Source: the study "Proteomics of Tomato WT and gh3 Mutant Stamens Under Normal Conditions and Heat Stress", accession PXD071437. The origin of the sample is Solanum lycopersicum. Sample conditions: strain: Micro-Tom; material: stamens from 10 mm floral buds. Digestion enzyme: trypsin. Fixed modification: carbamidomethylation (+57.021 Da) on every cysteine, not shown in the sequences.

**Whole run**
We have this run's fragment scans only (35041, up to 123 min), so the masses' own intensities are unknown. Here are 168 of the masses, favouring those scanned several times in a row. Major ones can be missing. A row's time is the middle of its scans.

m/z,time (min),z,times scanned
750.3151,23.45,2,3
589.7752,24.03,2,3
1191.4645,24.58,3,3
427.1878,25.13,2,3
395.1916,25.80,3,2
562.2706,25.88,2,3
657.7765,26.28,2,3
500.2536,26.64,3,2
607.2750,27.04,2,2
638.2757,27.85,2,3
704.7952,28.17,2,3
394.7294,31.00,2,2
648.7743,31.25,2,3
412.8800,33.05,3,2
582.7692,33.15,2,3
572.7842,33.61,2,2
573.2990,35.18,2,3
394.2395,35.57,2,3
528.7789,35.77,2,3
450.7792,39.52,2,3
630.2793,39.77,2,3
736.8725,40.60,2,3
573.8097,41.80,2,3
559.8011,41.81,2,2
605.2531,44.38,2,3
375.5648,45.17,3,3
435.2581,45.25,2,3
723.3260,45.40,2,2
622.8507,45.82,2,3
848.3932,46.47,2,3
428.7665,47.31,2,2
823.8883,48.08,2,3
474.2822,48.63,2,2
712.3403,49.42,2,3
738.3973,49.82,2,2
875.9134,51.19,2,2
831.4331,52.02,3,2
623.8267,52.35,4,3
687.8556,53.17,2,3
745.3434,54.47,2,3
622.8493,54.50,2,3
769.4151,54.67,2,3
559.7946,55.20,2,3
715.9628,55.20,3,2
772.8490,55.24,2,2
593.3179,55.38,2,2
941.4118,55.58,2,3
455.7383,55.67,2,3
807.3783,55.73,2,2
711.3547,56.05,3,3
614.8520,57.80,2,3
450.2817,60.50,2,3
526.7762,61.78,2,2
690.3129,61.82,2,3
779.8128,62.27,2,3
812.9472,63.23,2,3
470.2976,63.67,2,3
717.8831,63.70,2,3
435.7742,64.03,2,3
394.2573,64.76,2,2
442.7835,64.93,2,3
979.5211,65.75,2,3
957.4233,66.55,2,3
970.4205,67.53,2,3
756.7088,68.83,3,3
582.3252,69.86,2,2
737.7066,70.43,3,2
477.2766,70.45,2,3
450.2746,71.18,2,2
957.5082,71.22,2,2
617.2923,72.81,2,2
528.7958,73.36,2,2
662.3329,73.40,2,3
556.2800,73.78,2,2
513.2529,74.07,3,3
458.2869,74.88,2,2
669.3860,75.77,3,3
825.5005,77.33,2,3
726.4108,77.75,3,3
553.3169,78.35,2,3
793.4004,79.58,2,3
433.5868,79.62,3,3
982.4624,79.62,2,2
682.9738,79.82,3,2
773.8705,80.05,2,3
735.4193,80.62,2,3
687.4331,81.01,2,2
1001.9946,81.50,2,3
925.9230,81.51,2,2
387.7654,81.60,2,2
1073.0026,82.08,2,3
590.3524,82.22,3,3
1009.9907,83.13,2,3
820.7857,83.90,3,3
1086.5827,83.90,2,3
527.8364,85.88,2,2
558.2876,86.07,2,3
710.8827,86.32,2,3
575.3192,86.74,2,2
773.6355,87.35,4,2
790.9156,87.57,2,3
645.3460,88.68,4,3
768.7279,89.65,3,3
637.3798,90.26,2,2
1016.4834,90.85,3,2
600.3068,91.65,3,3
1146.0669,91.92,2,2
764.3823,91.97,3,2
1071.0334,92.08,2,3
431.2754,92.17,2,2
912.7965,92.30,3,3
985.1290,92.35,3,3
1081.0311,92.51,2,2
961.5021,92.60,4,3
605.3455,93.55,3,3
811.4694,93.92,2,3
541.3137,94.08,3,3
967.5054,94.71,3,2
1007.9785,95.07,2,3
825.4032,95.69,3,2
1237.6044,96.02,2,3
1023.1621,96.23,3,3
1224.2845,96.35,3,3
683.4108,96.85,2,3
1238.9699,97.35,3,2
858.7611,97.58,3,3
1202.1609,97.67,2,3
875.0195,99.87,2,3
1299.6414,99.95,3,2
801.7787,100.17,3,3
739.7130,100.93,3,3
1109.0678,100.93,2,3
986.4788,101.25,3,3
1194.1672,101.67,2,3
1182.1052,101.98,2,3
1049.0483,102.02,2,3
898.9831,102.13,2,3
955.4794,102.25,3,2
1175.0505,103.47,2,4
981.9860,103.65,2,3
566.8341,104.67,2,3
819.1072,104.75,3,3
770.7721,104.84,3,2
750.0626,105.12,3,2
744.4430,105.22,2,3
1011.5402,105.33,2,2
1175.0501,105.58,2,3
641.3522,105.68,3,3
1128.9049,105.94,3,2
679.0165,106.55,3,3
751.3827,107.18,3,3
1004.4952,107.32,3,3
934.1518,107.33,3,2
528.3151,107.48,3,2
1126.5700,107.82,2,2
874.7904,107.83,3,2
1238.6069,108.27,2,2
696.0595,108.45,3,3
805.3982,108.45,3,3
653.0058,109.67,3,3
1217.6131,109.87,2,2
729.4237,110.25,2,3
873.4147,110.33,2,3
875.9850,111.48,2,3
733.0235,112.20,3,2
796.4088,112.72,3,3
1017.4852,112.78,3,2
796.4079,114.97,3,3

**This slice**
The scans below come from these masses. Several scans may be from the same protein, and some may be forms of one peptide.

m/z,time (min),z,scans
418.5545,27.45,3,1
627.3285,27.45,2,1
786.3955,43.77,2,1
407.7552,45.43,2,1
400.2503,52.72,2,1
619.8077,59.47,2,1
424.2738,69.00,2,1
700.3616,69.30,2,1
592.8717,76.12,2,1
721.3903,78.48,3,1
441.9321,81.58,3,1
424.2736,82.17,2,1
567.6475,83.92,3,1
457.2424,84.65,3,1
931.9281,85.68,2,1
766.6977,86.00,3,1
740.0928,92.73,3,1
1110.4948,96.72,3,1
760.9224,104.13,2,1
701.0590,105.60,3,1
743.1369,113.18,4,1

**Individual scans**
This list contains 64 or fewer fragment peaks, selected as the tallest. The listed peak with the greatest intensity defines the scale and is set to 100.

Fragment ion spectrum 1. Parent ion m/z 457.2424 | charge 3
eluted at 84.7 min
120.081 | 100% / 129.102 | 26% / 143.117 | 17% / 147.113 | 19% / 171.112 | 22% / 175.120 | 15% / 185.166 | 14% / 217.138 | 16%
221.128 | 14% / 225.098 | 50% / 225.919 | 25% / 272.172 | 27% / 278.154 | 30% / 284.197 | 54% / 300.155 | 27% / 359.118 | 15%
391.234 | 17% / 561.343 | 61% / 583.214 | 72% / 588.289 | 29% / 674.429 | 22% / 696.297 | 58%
Ions assigned: 129.102 = y1-H2O | 143.117 = internal LG-CO | 147.113 = y1 | 171.112 = internal LG | 225.098 = b2 | 278.154 = y2 | 284.197 = internal LLG | 359.118 = internal NED | 391.234 = y3 | 561.343 = y5 | 583.214 = b5 | 674.429 = y6 | 696.297 = b6
Suggested sequence: SHNEDLLGLLMK (0.99)
From: GLYCOALKALOID METABOLISM 6 (GAME6, A0A3Q7H9W3)

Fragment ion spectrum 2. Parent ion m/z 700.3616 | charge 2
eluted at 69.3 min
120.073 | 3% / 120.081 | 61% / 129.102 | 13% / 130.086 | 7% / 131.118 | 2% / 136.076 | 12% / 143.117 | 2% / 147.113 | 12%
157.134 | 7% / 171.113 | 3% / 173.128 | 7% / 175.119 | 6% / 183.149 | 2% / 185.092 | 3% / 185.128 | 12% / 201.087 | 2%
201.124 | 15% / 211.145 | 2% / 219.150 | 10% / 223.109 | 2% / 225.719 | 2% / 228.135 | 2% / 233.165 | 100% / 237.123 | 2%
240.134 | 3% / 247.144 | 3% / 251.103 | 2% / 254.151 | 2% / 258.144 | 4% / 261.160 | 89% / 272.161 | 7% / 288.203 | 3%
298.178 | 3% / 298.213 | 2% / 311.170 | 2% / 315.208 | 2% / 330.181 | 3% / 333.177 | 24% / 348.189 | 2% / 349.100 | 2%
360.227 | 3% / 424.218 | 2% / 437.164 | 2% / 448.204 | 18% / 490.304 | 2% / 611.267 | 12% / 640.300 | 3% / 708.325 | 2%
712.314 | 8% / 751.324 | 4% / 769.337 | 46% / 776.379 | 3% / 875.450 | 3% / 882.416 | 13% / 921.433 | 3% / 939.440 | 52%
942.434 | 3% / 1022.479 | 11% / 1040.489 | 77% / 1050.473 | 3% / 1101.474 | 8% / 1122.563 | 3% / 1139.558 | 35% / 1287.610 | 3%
Ions assigned: 120.081 = immonium F | 129.102 = y1-H2O | 130.086 = y1-NH3 | 136.076 = immonium Y | 143.117 = internal GL-CO | 147.113 = y1 | 171.113 = internal GL | 173.128 = internal VT-CO | 201.124 = internal VT | 219.150 = internal FV-CO | 228.135 = internal GLG | 233.165 = a2 | 247.144 = internal FV | 254.151 = internal TGL-H2O | 258.144 = y2-H2O | 261.160 = b2 | 272.161 = internal TGL | 330.181 = internal FVT-H2O | 333.177 = y3 | 348.189 = internal FVT | 360.227 = b3 | 437.164 = internal GTYD | 448.204 = y4 | 611.267 = y5 | 712.314 = y6 | 751.324 = y7-H2O | 769.337 = y7 | 882.416 = y8 | 921.433 = y9-H2O | 939.440 = y9 | 1022.479 = y10-H2O | 1040.489 = y10 | 1139.558 = y11
Suggested sequence: LFVTGLGTYDGEK (0.99)
From: GLYCOALKALOID METABOLISM 6 (GAME6, A0A3Q7H9W3)

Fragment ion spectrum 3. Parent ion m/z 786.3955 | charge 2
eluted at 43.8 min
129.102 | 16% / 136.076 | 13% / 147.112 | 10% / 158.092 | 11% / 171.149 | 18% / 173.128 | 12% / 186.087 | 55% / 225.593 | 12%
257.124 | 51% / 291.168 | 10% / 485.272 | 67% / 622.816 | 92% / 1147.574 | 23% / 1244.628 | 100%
Ions assigned: 129.102 = y1-H2O | 136.076 = immonium Y | 147.112 = y1 | 158.092 = a2 | 186.087 = b2 | 257.124 = b3 | 622.816 = y12^2 | 1147.574 = y11 | 1244.628 = y12
Suggested sequence: NAAAPPYSNGNAPSLK (0.90)
From: C3H1-type domain-containing protein (LOC101262368, A0A3Q7IL21)

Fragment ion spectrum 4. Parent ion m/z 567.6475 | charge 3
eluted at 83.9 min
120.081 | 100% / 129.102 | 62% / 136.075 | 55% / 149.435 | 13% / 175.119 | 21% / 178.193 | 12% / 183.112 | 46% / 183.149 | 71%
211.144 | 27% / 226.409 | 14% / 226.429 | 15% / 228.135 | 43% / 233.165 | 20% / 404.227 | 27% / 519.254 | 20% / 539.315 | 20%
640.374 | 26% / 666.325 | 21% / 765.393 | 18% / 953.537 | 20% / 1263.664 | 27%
Ions assigned: 120.081 = immonium F | 129.102 = y1-H2O | 136.075 = immonium Y | 183.149 = internal PL-CO | 211.144 = internal PL | 228.135 = b2 | 404.227 = y7-NH3^2 | 539.315 = y4 | 640.374 = y5 | 953.537 = y8 | 1263.664 = b11
Suggested sequence: LNPLFYELATTYKK (0.90)
From: GLYCOALKALOID METABOLISM 6 (GAME6, A0A3Q7H9W3)

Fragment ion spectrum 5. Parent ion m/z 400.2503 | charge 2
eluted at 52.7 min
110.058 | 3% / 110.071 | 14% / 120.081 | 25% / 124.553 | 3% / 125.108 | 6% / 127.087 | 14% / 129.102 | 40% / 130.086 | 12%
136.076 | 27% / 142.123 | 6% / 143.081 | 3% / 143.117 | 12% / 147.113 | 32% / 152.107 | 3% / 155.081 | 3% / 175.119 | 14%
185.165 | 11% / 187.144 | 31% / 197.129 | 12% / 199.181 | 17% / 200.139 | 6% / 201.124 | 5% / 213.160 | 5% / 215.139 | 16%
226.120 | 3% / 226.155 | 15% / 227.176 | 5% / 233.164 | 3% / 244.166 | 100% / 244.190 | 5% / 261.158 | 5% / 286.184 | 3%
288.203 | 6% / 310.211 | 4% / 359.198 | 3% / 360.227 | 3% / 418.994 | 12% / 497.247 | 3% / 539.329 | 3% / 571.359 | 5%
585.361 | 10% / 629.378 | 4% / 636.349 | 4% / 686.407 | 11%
Ions assigned: 129.102 = y1-H2O | 130.086 = y1-NH3 | 147.113 = y1 | 187.144 = a2 | 197.129 = b2-H2O | 199.181 = internal IL-CO | 215.139 = b2 | 226.155 = y2-H2O | 227.176 = internal IL | 244.166 = y2 | 310.211 = b3-H2O | 585.361 = y5 | 686.407 = y6
Suggested sequence: LTILDPK (0.98)
From: GLYCOALKALOID METABOLISM 6 (GAME6, A0A3Q7H9W3)

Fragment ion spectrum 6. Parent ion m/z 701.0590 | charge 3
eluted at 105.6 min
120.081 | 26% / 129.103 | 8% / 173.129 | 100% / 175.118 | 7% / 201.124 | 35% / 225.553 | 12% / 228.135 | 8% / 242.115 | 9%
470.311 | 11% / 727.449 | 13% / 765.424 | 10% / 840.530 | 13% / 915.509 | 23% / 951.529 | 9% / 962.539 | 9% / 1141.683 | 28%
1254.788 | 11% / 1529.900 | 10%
Ions assigned: 173.129 = a2 | 175.118 = y1 | 201.124 = b2 | 228.135 = internal IN | 470.311 = y4 | 727.449 = y6 | 840.530 = y7 | 915.509 = y16^2 | 1141.683 = y10 | 1254.788 = y11
Suggested sequence: SIASTINCLSTLLKEPVVR (0.90)
From: V-type proton ATPase subunit H (A0A3Q7HZQ4)

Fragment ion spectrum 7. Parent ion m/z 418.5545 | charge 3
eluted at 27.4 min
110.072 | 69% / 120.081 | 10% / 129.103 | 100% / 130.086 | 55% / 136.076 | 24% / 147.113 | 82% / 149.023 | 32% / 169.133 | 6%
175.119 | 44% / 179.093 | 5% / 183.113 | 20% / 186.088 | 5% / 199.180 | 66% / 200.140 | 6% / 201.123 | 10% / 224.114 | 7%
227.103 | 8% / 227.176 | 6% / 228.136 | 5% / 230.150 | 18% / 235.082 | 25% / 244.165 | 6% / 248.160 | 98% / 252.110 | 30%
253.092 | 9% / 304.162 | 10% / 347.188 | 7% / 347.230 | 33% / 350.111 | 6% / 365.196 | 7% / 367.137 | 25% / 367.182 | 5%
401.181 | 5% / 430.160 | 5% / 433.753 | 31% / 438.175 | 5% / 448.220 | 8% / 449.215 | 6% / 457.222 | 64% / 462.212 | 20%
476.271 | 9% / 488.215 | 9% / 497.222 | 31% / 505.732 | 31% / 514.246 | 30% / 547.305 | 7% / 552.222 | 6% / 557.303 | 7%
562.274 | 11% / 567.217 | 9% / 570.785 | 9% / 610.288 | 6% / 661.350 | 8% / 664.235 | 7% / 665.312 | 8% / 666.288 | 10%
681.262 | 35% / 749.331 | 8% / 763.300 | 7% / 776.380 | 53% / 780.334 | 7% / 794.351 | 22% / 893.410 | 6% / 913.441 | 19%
Ions assigned: 110.072 = immonium H | 129.103 = y1-H2O | 130.086 = y1-NH3 | 147.113 = y1 | 183.113 = internal VT-H2O | 186.088 = internal NA | 199.180 = a2 | 200.140 = internal LN-CO | 201.123 = internal VT | 224.114 = internal NH-CO | 227.176 = b2 | 228.136 = internal LN | 230.150 = y2-H2O | 248.160 = y2 | 252.110 = internal NH | 253.092 = internal HD | 347.230 = y3 | 365.196 = internal LNH | 367.137 = internal NHD | 430.160 = internal DNAE | 438.175 = internal HDNA | 448.220 = y8-H2O^2 | 457.222 = y8^2 | 476.271 = y4 | 505.732 = y9-NH3^2 | 514.246 = y9^2 | 547.305 = y5 | 562.274 = y10-NH3^2 | 570.785 = y10^2 | 661.350 = y6 | 776.380 = y7 | 913.441 = y8
Suggested sequence: LLNHDNAEVTK (0.99)
From: V-type proton ATPase subunit H (A0A3Q7HZQ4)

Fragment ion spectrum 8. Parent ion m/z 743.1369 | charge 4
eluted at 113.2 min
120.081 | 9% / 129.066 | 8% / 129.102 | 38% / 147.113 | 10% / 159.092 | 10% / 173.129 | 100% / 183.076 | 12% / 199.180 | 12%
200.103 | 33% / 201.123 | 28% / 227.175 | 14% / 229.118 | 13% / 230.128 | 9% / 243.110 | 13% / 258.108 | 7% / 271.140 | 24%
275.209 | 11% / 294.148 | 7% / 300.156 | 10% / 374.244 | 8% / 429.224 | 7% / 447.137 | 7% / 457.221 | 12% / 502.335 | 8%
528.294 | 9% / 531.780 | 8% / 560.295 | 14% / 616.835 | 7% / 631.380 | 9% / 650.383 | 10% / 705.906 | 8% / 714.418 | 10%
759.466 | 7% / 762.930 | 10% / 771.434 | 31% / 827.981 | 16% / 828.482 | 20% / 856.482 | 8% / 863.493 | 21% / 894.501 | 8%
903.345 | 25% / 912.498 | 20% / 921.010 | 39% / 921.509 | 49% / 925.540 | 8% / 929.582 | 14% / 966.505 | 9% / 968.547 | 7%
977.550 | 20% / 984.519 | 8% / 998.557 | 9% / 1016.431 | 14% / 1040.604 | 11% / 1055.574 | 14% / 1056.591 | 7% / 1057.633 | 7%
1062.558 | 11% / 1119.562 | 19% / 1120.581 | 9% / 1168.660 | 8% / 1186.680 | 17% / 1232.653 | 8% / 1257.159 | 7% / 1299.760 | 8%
Ions assigned: 129.102 = y1-H2O | 147.113 = y1 | 159.092 = immonium W | 183.076 = b2-NH3 | 199.180 = internal LL-CO | 200.103 = b2 | 201.123 = internal DL-CO | 227.175 = internal LL | 229.118 = internal DL | 243.110 = internal NQ | 258.108 = internal EQ | 271.140 = b3 | 275.209 = y2 | 300.156 = internal LDA | 429.224 = a4 | 447.137 = internal SDED | 457.221 = b4 | 502.335 = y4 | 631.380 = y5 | 650.383 = y11^2 | 705.906 = y12-NH3^2 | 714.418 = y12^2 | 759.466 = y6 | 762.930 = y13-NH3^2 | 771.434 = y13^2 | 827.981 = y14^2 | 828.482 = y14^2 iso1 | 863.493 = y15^2 | 903.345 = b8 | 912.498 = y16-NH3^2 | 921.010 = y16^2 | 921.509 = y16^2 iso1 | 929.582 = y8 | 968.547 = y17-H2O^2 | 977.550 = y17^2 | 1016.431 = b9 | 1040.604 = y9-NH3 | 1057.633 = y9 | 1168.660 = y10-H2O | 1186.680 = y10 | 1257.159 = y22^2 | 1299.760 = y11
Suggested sequence: AQAWSDEDLLDALNQLEQGLKENIKK (0.99)
From: V-type proton ATPase subunit H (A0A3Q7HZQ4)

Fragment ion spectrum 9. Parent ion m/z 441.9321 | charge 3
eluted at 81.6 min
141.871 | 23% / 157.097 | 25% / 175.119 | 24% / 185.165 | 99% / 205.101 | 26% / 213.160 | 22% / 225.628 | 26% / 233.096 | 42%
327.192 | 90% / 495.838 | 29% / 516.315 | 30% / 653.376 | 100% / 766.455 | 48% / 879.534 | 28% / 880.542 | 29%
Ions assigned: 175.119 = y1 | 185.165 = a2 | 205.101 = internal TM-CO | 213.160 = b2 | 233.096 = internal TM | 327.192 = y5^2 | 516.315 = y4 | 653.376 = y5 | 766.455 = y6 | 879.534 = y7 | 880.542 = y7 iso1
Suggested sequence: IVTMILHEVLR (0.99)
From: GLYCOALKALOID METABOLISM 6 (GAME6, A0A3Q7H9W3)

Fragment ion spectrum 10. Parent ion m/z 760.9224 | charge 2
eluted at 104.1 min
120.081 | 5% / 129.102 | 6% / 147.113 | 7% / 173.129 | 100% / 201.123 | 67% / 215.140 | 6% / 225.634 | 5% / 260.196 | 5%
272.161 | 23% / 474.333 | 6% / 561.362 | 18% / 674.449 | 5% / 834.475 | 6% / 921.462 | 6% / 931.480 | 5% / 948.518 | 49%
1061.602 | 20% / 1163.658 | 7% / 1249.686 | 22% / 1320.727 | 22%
Relative to scan 6, this peptide measures about 580.32 Da lighter. Recurring here: scan 6's b2. Shifted by that mass: that scan's y10 to 561.362 (y5 here), y11 to 674.449 (y6 here).
Ions assigned: 129.102 = y1-H2O | 147.113 = y1 | 173.129 = a2 | 201.123 = b2 | 215.140 = internal TI | 260.196 = y2 | 272.161 = b3 | 474.333 = y4 | 561.362 = y5 | 674.449 = y6 | 834.475 = y7 | 931.480 = y8-NH3 | 948.518 = y8 | 1061.602 = y9 | 1249.686 = y11 | 1320.727 = y12
Suggested sequence: SIASTINCLSTLLK (0.99)
From: V-type proton ATPase subunit H (A0A3Q7HZQ4)

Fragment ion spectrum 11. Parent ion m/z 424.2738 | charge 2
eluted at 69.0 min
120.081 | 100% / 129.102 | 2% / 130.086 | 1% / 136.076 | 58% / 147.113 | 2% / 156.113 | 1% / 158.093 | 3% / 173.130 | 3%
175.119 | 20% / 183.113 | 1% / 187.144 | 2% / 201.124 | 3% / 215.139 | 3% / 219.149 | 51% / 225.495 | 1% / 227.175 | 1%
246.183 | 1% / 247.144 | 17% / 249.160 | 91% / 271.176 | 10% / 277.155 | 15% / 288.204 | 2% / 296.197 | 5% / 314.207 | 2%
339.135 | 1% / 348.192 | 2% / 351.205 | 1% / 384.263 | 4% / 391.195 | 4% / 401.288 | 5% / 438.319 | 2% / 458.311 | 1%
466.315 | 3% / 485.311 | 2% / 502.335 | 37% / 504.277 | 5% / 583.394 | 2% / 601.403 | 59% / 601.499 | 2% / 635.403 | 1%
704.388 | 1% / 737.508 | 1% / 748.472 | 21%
Ions assigned: 120.081 = immonium F | 158.093 = y1-NH3 | 173.130 = internal VT-CO | 175.119 = y1 | 183.113 = internal VT-H2O | 187.144 = internal TI-CO | 201.124 = internal VT | 215.139 = internal TI | 219.149 = a2 | 227.175 = internal IL | 247.144 = b2 | 271.176 = y2-NH3 | 288.204 = y2 | 296.197 = internal VTI-H2O | 314.207 = internal VTI | 348.192 = internal FVT | 384.263 = y3-NH3 | 401.288 = y3 | 485.311 = y4-NH3 | 502.335 = y4 | 583.394 = y5-H2O | 601.403 = y5 | 748.472 = y6
Suggested sequence: VFVTILR (0.99)
From: V-type proton ATPase subunit H (A0A3Q7HZQ4)

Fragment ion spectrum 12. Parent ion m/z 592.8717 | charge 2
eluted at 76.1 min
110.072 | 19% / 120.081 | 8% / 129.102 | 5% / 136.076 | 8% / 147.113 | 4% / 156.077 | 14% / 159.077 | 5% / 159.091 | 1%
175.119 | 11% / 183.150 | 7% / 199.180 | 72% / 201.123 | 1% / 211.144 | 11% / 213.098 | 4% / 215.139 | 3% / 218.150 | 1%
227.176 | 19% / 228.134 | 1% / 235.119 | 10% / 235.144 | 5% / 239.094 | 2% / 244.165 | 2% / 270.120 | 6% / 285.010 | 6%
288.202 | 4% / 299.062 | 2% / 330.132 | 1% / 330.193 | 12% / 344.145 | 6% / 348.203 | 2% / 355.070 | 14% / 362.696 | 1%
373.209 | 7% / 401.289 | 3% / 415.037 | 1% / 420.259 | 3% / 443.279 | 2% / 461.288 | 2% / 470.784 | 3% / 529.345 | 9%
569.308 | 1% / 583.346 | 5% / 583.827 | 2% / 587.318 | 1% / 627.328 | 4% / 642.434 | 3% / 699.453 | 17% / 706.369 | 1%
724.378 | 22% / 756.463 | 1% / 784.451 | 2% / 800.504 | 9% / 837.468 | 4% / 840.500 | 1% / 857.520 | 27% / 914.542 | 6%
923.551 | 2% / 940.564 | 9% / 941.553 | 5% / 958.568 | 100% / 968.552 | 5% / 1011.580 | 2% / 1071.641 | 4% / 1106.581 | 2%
Ions assigned: 159.077 = internal TG | 175.119 = y1 | 199.180 = a2 | 215.139 = internal IT | 227.176 = b2 | 288.202 = y2 | 373.209 = internal ITGT | 401.289 = y3 | 420.259 = y8-H2O^2 | 470.784 = y9-H2O^2 | 529.345 = y4 | 642.434 = y5 | 699.453 = y6 | 756.463 = a8 | 784.451 = b8 | 800.504 = y7 | 840.500 = y8-NH3 | 857.520 = y8 | 940.564 = y9-H2O | 941.553 = y9-NH3 | 958.568 = y9 | 1071.641 = y10
Suggested sequence: LITGTGLQLLR (0.99)
From: V-type proton ATPase subunit H (A0A3Q7HZQ4)

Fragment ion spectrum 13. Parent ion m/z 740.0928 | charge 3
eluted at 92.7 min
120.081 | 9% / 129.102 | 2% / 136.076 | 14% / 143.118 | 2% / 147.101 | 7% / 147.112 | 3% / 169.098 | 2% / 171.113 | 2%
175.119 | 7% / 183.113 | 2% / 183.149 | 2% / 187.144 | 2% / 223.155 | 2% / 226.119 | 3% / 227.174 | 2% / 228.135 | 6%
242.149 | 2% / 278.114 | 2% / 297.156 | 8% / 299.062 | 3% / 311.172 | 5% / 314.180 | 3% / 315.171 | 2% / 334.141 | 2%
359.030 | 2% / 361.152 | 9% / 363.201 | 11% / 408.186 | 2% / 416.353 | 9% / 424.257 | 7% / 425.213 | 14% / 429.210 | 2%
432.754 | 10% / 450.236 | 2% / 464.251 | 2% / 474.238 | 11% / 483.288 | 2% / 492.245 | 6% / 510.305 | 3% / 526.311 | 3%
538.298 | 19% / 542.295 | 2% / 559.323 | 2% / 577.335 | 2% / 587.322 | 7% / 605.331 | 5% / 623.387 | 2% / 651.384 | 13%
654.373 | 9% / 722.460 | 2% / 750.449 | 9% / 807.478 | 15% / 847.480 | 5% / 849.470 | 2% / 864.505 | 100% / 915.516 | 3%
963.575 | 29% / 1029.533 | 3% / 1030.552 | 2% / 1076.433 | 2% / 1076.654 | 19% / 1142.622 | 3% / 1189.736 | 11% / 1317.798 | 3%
Ions assigned: 136.076 = immonium Y | 143.118 = a2 | 169.098 = internal PA | 171.113 = b2 | 175.119 = y1 | 226.119 = internal PAG | 227.174 = internal LL | 228.135 = b3 | 242.149 = internal QL | 278.114 = internal GGY | 297.156 = internal PAGA | 425.213 = internal PAGAQ | 432.754 = y7^2 | 464.251 = a5 | 474.238 = b5-H2O | 492.245 = b5 | 526.311 = y4 | 538.298 = internal PAGAQL | 577.335 = a6 | 587.322 = b6-H2O | 605.331 = b6 | 654.373 = y5 | 807.478 = y15^2 | 847.480 = y7-NH3 | 864.505 = y7 | 963.575 = y8 | 1029.533 = b11 | 1076.654 = y9 | 1142.622 = b12 | 1189.736 = y10 | 1317.798 = y11
Suggested sequence: LGGYTIPAGAQLLVPLQTIHR (0.99)
From: GLYCOALKALOID METABOLISM 6 (GAME6, A0A3Q7H9W3)

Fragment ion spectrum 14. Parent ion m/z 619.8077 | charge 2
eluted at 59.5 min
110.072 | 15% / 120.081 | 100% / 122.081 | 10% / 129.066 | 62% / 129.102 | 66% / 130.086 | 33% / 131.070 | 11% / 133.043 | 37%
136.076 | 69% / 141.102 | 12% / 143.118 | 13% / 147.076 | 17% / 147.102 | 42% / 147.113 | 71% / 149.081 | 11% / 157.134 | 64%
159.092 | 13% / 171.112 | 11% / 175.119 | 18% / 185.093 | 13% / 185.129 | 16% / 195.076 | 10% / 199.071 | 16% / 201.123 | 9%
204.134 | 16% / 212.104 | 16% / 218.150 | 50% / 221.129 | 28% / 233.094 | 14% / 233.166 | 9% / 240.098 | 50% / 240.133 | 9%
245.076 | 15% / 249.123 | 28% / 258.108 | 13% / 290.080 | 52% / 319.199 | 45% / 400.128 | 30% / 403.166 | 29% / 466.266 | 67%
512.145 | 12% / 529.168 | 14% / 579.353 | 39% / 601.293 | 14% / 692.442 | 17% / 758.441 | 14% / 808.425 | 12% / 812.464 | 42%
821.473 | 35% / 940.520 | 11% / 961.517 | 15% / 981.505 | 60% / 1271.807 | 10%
Ions assigned: 120.081 = immonium F | 129.102 = y1-H2O | 130.086 = y1-NH3 | 133.043 = immonium C(cam) | 147.113 = y1 | 201.123 = y2-NH3 | 218.150 = y2 | 221.129 = internal FT-CO | 240.098 = b2-H2O | 249.123 = internal FT | 258.108 = b2 | 290.080 = internal CE | 319.199 = y3 | 400.128 = b3-H2O | 403.166 = internal CEL | 466.266 = y4 | 529.168 = b4-H2O | 579.353 = y5 | 692.442 = y6 | 821.473 = y7 | 981.505 = y8
Suggested sequence: EQCELIFTAK (0.99)
From: GLYCOALKALOID METABOLISM 6 (GAME6, A0A3Q7H9W3)

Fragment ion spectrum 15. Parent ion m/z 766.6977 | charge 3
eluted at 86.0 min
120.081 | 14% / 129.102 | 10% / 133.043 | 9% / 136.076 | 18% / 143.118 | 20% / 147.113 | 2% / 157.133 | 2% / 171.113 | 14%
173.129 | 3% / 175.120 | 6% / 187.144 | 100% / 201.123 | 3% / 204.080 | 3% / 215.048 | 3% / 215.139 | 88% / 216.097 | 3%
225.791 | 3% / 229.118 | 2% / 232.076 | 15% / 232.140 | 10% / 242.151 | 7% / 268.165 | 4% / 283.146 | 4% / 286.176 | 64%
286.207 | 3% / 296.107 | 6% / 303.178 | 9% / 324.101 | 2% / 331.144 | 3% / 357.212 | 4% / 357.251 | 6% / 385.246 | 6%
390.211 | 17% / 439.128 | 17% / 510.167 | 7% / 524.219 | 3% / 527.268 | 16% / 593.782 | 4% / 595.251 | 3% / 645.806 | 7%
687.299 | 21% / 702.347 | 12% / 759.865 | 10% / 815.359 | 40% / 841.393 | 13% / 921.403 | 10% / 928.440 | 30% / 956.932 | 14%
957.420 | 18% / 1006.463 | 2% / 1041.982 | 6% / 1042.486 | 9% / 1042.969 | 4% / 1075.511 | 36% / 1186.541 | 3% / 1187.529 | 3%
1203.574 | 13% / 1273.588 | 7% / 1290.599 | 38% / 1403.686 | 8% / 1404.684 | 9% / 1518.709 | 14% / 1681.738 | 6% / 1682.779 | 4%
Ions assigned: 120.081 = immonium F | 133.043 = immonium C(cam) | 136.076 = immonium Y | 143.118 = internal AV-CO | 171.113 = internal AV | 173.129 = internal LS-CO | 175.120 = y1 | 187.144 = a2 | 201.123 = internal LS | 204.080 = internal AC-CO | 215.139 = b2 | 216.097 = internal SQ | 229.118 = internal DL | 232.076 = internal AC | 232.140 = y2 | 242.151 = internal IQ | 268.165 = b3-H2O | 286.176 = b3 | 296.107 = internal CY-CO | 303.178 = y3 | 324.101 = internal CY | 331.144 = internal VAC | 357.251 = a4 | 385.246 = b4 | 390.211 = y4 | 439.128 = internal CYD | 510.167 = internal ACYD | 527.268 = y5 | 593.782 = y10-NH3^2 | 645.806 = y11^2 | 687.299 = y6 | 702.347 = y12^2 | 759.865 = y13^2 | 815.359 = y7 | 841.393 = y14^2 | 921.403 = y15^2 | 928.440 = y8 | 956.932 = y16^2 | 1006.463 = y17^2 | 1041.982 = y18^2 | 1042.486 = y18^2 iso1 | 1075.511 = y9 | 1186.541 = y10-NH3 | 1203.574 = y10 | 1273.588 = y11-NH3 | 1290.599 = y11 | 1403.686 = y12 | 1404.684 = y12 iso1 | 1518.709 = y13
Suggested sequence: TLAVACYDLSQFIQCHSAGR at M+1 (0.99)
From: V-type proton ATPase subunit H (A0A3Q7HZQ4)

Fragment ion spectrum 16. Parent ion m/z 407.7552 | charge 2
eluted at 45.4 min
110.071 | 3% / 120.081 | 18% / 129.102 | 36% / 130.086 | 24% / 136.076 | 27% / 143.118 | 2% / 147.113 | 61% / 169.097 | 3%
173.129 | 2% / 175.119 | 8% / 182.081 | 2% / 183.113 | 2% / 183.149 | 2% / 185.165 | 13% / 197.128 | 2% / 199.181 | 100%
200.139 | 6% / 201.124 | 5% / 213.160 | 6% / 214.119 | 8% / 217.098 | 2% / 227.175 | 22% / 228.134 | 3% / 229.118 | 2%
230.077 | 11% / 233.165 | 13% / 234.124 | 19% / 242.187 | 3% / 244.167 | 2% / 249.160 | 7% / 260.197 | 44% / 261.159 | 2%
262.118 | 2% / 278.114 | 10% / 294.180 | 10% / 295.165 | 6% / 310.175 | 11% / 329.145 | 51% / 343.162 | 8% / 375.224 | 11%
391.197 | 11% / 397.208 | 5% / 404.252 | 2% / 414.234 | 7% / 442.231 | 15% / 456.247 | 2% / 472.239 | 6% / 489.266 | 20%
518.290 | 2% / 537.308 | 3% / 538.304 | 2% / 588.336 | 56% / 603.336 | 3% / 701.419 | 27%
Ions assigned: 129.102 = y1-H2O | 130.086 = y1-NH3 | 147.113 = y1 | 185.165 = internal IV-CO | 199.181 = a2 | 201.124 = internal DL-CO | 213.160 = internal IV | 214.119 = internal VN | 227.175 = b2 | 229.118 = internal DL | 230.077 = internal ND | 242.187 = y2-H2O | 260.197 = y2 | 329.145 = internal VND | 343.162 = internal NDL | 375.224 = y3 | 442.231 = internal IVND | 472.239 = y4-NH3 | 489.266 = y4 | 537.308 = b5-H2O | 588.336 = y5 | 701.419 = y6
Suggested sequence: IIVNDLK (0.99)
From: V-type proton ATPase subunit H (A0A3Q7HZQ4)

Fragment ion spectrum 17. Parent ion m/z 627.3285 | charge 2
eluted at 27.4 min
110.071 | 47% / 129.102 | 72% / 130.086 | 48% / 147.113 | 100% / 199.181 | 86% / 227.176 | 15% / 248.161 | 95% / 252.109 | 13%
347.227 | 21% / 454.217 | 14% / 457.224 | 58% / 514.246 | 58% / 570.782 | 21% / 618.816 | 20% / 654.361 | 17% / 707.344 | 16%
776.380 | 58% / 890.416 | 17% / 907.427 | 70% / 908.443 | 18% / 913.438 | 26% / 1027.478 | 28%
Same neutral mass as scan 7, in a different charge state and at about the same time. Recurring here: scan 7's y1, y2, y3, y7, y8, y8^2, y9^2 and y10^2.
Ions assigned: 110.071 = immonium H | 129.102 = y1-H2O | 130.086 = y1-NH3 | 147.113 = y1 | 199.181 = a2 | 227.176 = b2 | 248.161 = y2 | 252.109 = internal NH | 347.227 = y3 | 454.217 = b8^2 | 457.224 = y8^2 | 514.246 = y9^2 | 570.782 = y10^2 | 618.816 = precursor-NH3^2 | 707.344 = b6 | 776.380 = y7 | 907.427 = b8 | 913.438 = y8 | 1027.478 = y9
Suggested sequence: LLNHDNAEVTK (0.99)
From: V-type proton ATPase subunit H (A0A3Q7HZQ4)

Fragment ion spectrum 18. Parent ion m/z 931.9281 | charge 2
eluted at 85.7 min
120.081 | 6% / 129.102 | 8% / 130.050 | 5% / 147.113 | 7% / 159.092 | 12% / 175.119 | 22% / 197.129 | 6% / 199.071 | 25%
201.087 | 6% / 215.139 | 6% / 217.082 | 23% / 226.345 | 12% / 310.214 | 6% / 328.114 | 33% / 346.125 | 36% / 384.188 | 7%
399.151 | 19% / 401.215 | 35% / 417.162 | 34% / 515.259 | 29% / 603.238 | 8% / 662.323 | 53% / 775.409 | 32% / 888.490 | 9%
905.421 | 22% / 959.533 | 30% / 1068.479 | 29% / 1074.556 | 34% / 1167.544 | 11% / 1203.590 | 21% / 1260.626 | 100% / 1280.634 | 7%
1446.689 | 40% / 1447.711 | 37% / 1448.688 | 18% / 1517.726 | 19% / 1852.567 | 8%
Ions assigned: 120.081 = immonium F | 159.092 = immonium W | 175.119 = y1 | 199.071 = b2-H2O | 201.087 = internal EA | 217.082 = b2 | 328.114 = b3-H2O | 346.125 = b3 | 384.188 = y3-NH3 | 399.151 = b4-H2O | 401.215 = y3 | 417.162 = b4 | 515.259 = y4 | 603.238 = b5 | 662.323 = y5 | 775.409 = y6 | 888.490 = y7 | 959.533 = y8 | 1074.556 = y9 | 1203.590 = y10 | 1260.626 = y11 | 1446.689 = y12 | 1517.726 = y13
Suggested sequence: DTEAWGEDALIFNPER (0.99)
From: GLYCOALKALOID METABOLISM 6 (GAME6, A0A3Q7H9W3)

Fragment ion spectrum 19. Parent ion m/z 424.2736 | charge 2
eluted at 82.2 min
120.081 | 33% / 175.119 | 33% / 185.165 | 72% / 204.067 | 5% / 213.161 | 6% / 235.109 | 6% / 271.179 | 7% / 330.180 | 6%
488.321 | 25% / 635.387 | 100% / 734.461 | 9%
Ions assigned: 120.081 = immonium F | 175.119 = y1 | 185.165 = a2 | 213.161 = b2 | 235.109 = internal FS | 271.179 = y2-NH3 | 488.321 = y4 | 635.387 = y5 | 734.461 = y6
Suggested sequence: LVFSLLR (0.99)
From: GLYCOALKALOID METABOLISM 6 (GAME6, A0A3Q7H9W3)

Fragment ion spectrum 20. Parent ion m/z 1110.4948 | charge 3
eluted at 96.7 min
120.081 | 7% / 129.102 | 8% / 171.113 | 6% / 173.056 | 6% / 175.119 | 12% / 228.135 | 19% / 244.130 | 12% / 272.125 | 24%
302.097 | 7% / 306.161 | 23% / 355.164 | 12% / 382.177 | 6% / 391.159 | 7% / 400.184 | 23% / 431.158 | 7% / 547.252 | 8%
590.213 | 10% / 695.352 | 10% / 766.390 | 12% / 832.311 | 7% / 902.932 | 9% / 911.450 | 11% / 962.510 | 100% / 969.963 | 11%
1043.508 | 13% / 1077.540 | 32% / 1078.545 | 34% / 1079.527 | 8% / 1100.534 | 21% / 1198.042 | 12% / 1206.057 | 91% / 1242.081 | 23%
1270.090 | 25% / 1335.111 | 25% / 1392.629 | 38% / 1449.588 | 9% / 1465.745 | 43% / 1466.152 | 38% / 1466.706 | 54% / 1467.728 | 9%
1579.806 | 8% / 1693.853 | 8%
Ions assigned: -
Suggested sequence: no confident match

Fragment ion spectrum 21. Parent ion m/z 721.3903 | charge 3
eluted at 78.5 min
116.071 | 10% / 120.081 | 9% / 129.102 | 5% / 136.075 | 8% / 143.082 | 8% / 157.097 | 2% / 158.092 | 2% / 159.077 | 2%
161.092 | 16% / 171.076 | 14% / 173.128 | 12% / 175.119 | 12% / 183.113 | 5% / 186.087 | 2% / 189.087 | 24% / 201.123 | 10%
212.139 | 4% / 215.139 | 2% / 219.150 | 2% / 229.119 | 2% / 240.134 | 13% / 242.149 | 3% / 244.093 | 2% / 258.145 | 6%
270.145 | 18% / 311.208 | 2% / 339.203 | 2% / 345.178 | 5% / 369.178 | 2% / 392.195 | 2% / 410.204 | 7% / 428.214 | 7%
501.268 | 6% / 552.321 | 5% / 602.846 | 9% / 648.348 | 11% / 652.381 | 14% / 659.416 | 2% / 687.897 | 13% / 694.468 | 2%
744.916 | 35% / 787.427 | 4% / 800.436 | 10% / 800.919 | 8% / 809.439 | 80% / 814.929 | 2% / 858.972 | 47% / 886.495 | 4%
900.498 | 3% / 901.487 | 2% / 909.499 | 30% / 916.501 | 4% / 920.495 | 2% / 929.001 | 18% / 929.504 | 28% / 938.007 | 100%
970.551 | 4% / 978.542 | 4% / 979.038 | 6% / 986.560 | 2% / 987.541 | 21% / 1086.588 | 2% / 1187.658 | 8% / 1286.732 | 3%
Ions assigned: -
Suggested sequence: no peptide assigned

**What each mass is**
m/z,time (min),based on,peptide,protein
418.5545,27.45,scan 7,LLNHDNAEVTK,V-type proton ATPase subunit H (A0A3Q7HZQ4)
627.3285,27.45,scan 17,LLNHDNAEVTK,V-type proton ATPase subunit H (A0A3Q7HZQ4)
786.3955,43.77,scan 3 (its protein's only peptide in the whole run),NAAAPPYSNGNAPSLK,C3H1-type domain-containing protein (A0A3Q7IL21) (rests on one peptide)
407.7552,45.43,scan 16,IIVNDLK,V-type proton ATPase subunit H (A0A3Q7HZQ4)
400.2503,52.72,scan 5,LTILDPK,GAME6
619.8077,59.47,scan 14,EQCELIFTAK,GAME6
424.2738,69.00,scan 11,VFVTILR,V-type proton ATPase subunit H (A0A3Q7HZQ4)
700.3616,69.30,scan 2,LFVTGLGTYDGEK,GAME6
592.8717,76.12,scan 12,LITGTGLQLLR,V-type proton ATPase subunit H (A0A3Q7HZQ4)
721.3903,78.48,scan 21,unknown,-
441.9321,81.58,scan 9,IVTMILHEVLR,GAME6
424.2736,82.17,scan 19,LVFSLLR,GAME6
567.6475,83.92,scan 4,LNPLFYELATTYKK,GAME6
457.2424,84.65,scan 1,SHNEDLLGLLMK,GAME6
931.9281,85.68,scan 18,DTEAWGEDALIFNPER,GAME6
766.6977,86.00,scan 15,TLAVACYDLSQFIQCHSAGR at M+1,V-type proton ATPase subunit H (A0A3Q7HZQ4)
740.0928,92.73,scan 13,LGGYTIPAGAQLLVPLQTIHR,GAME6
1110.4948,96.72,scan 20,unknown,-
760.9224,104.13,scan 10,SIASTINCLSTLLK,V-type proton ATPase subunit H (A0A3Q7HZQ4)
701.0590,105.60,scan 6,SIASTINCLSTLLKEPVVR,V-type proton ATPase subunit H (A0A3Q7HZQ4)
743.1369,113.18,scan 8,AQAWSDEDLLDALNQLEQGLKENIKK,V-type proton ATPase subunit H (A0A3Q7HZQ4)

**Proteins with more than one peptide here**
- Scans 1, 2, 4, 5, 9, 13, 14, 18 and 19: 9 peptides of GLYCOALKALOID METABOLISM 6 (GAME6, A0A3Q7H9W3). These scans cover residues 79-92, 104-110, 134-146, 221-237, 284-295, 375-385 and 402-438 of its 516 residues.
- Scans 6, 7, 8, 10, 11, 12, 15, 16 and 17: 8 peptides of V-type proton ATPase subunit H (A0A3Q7HZQ4). These scans cover residues 86-96, 120-126, 203-221, 325-350, 408-434 and 442-452 of its 473 residues.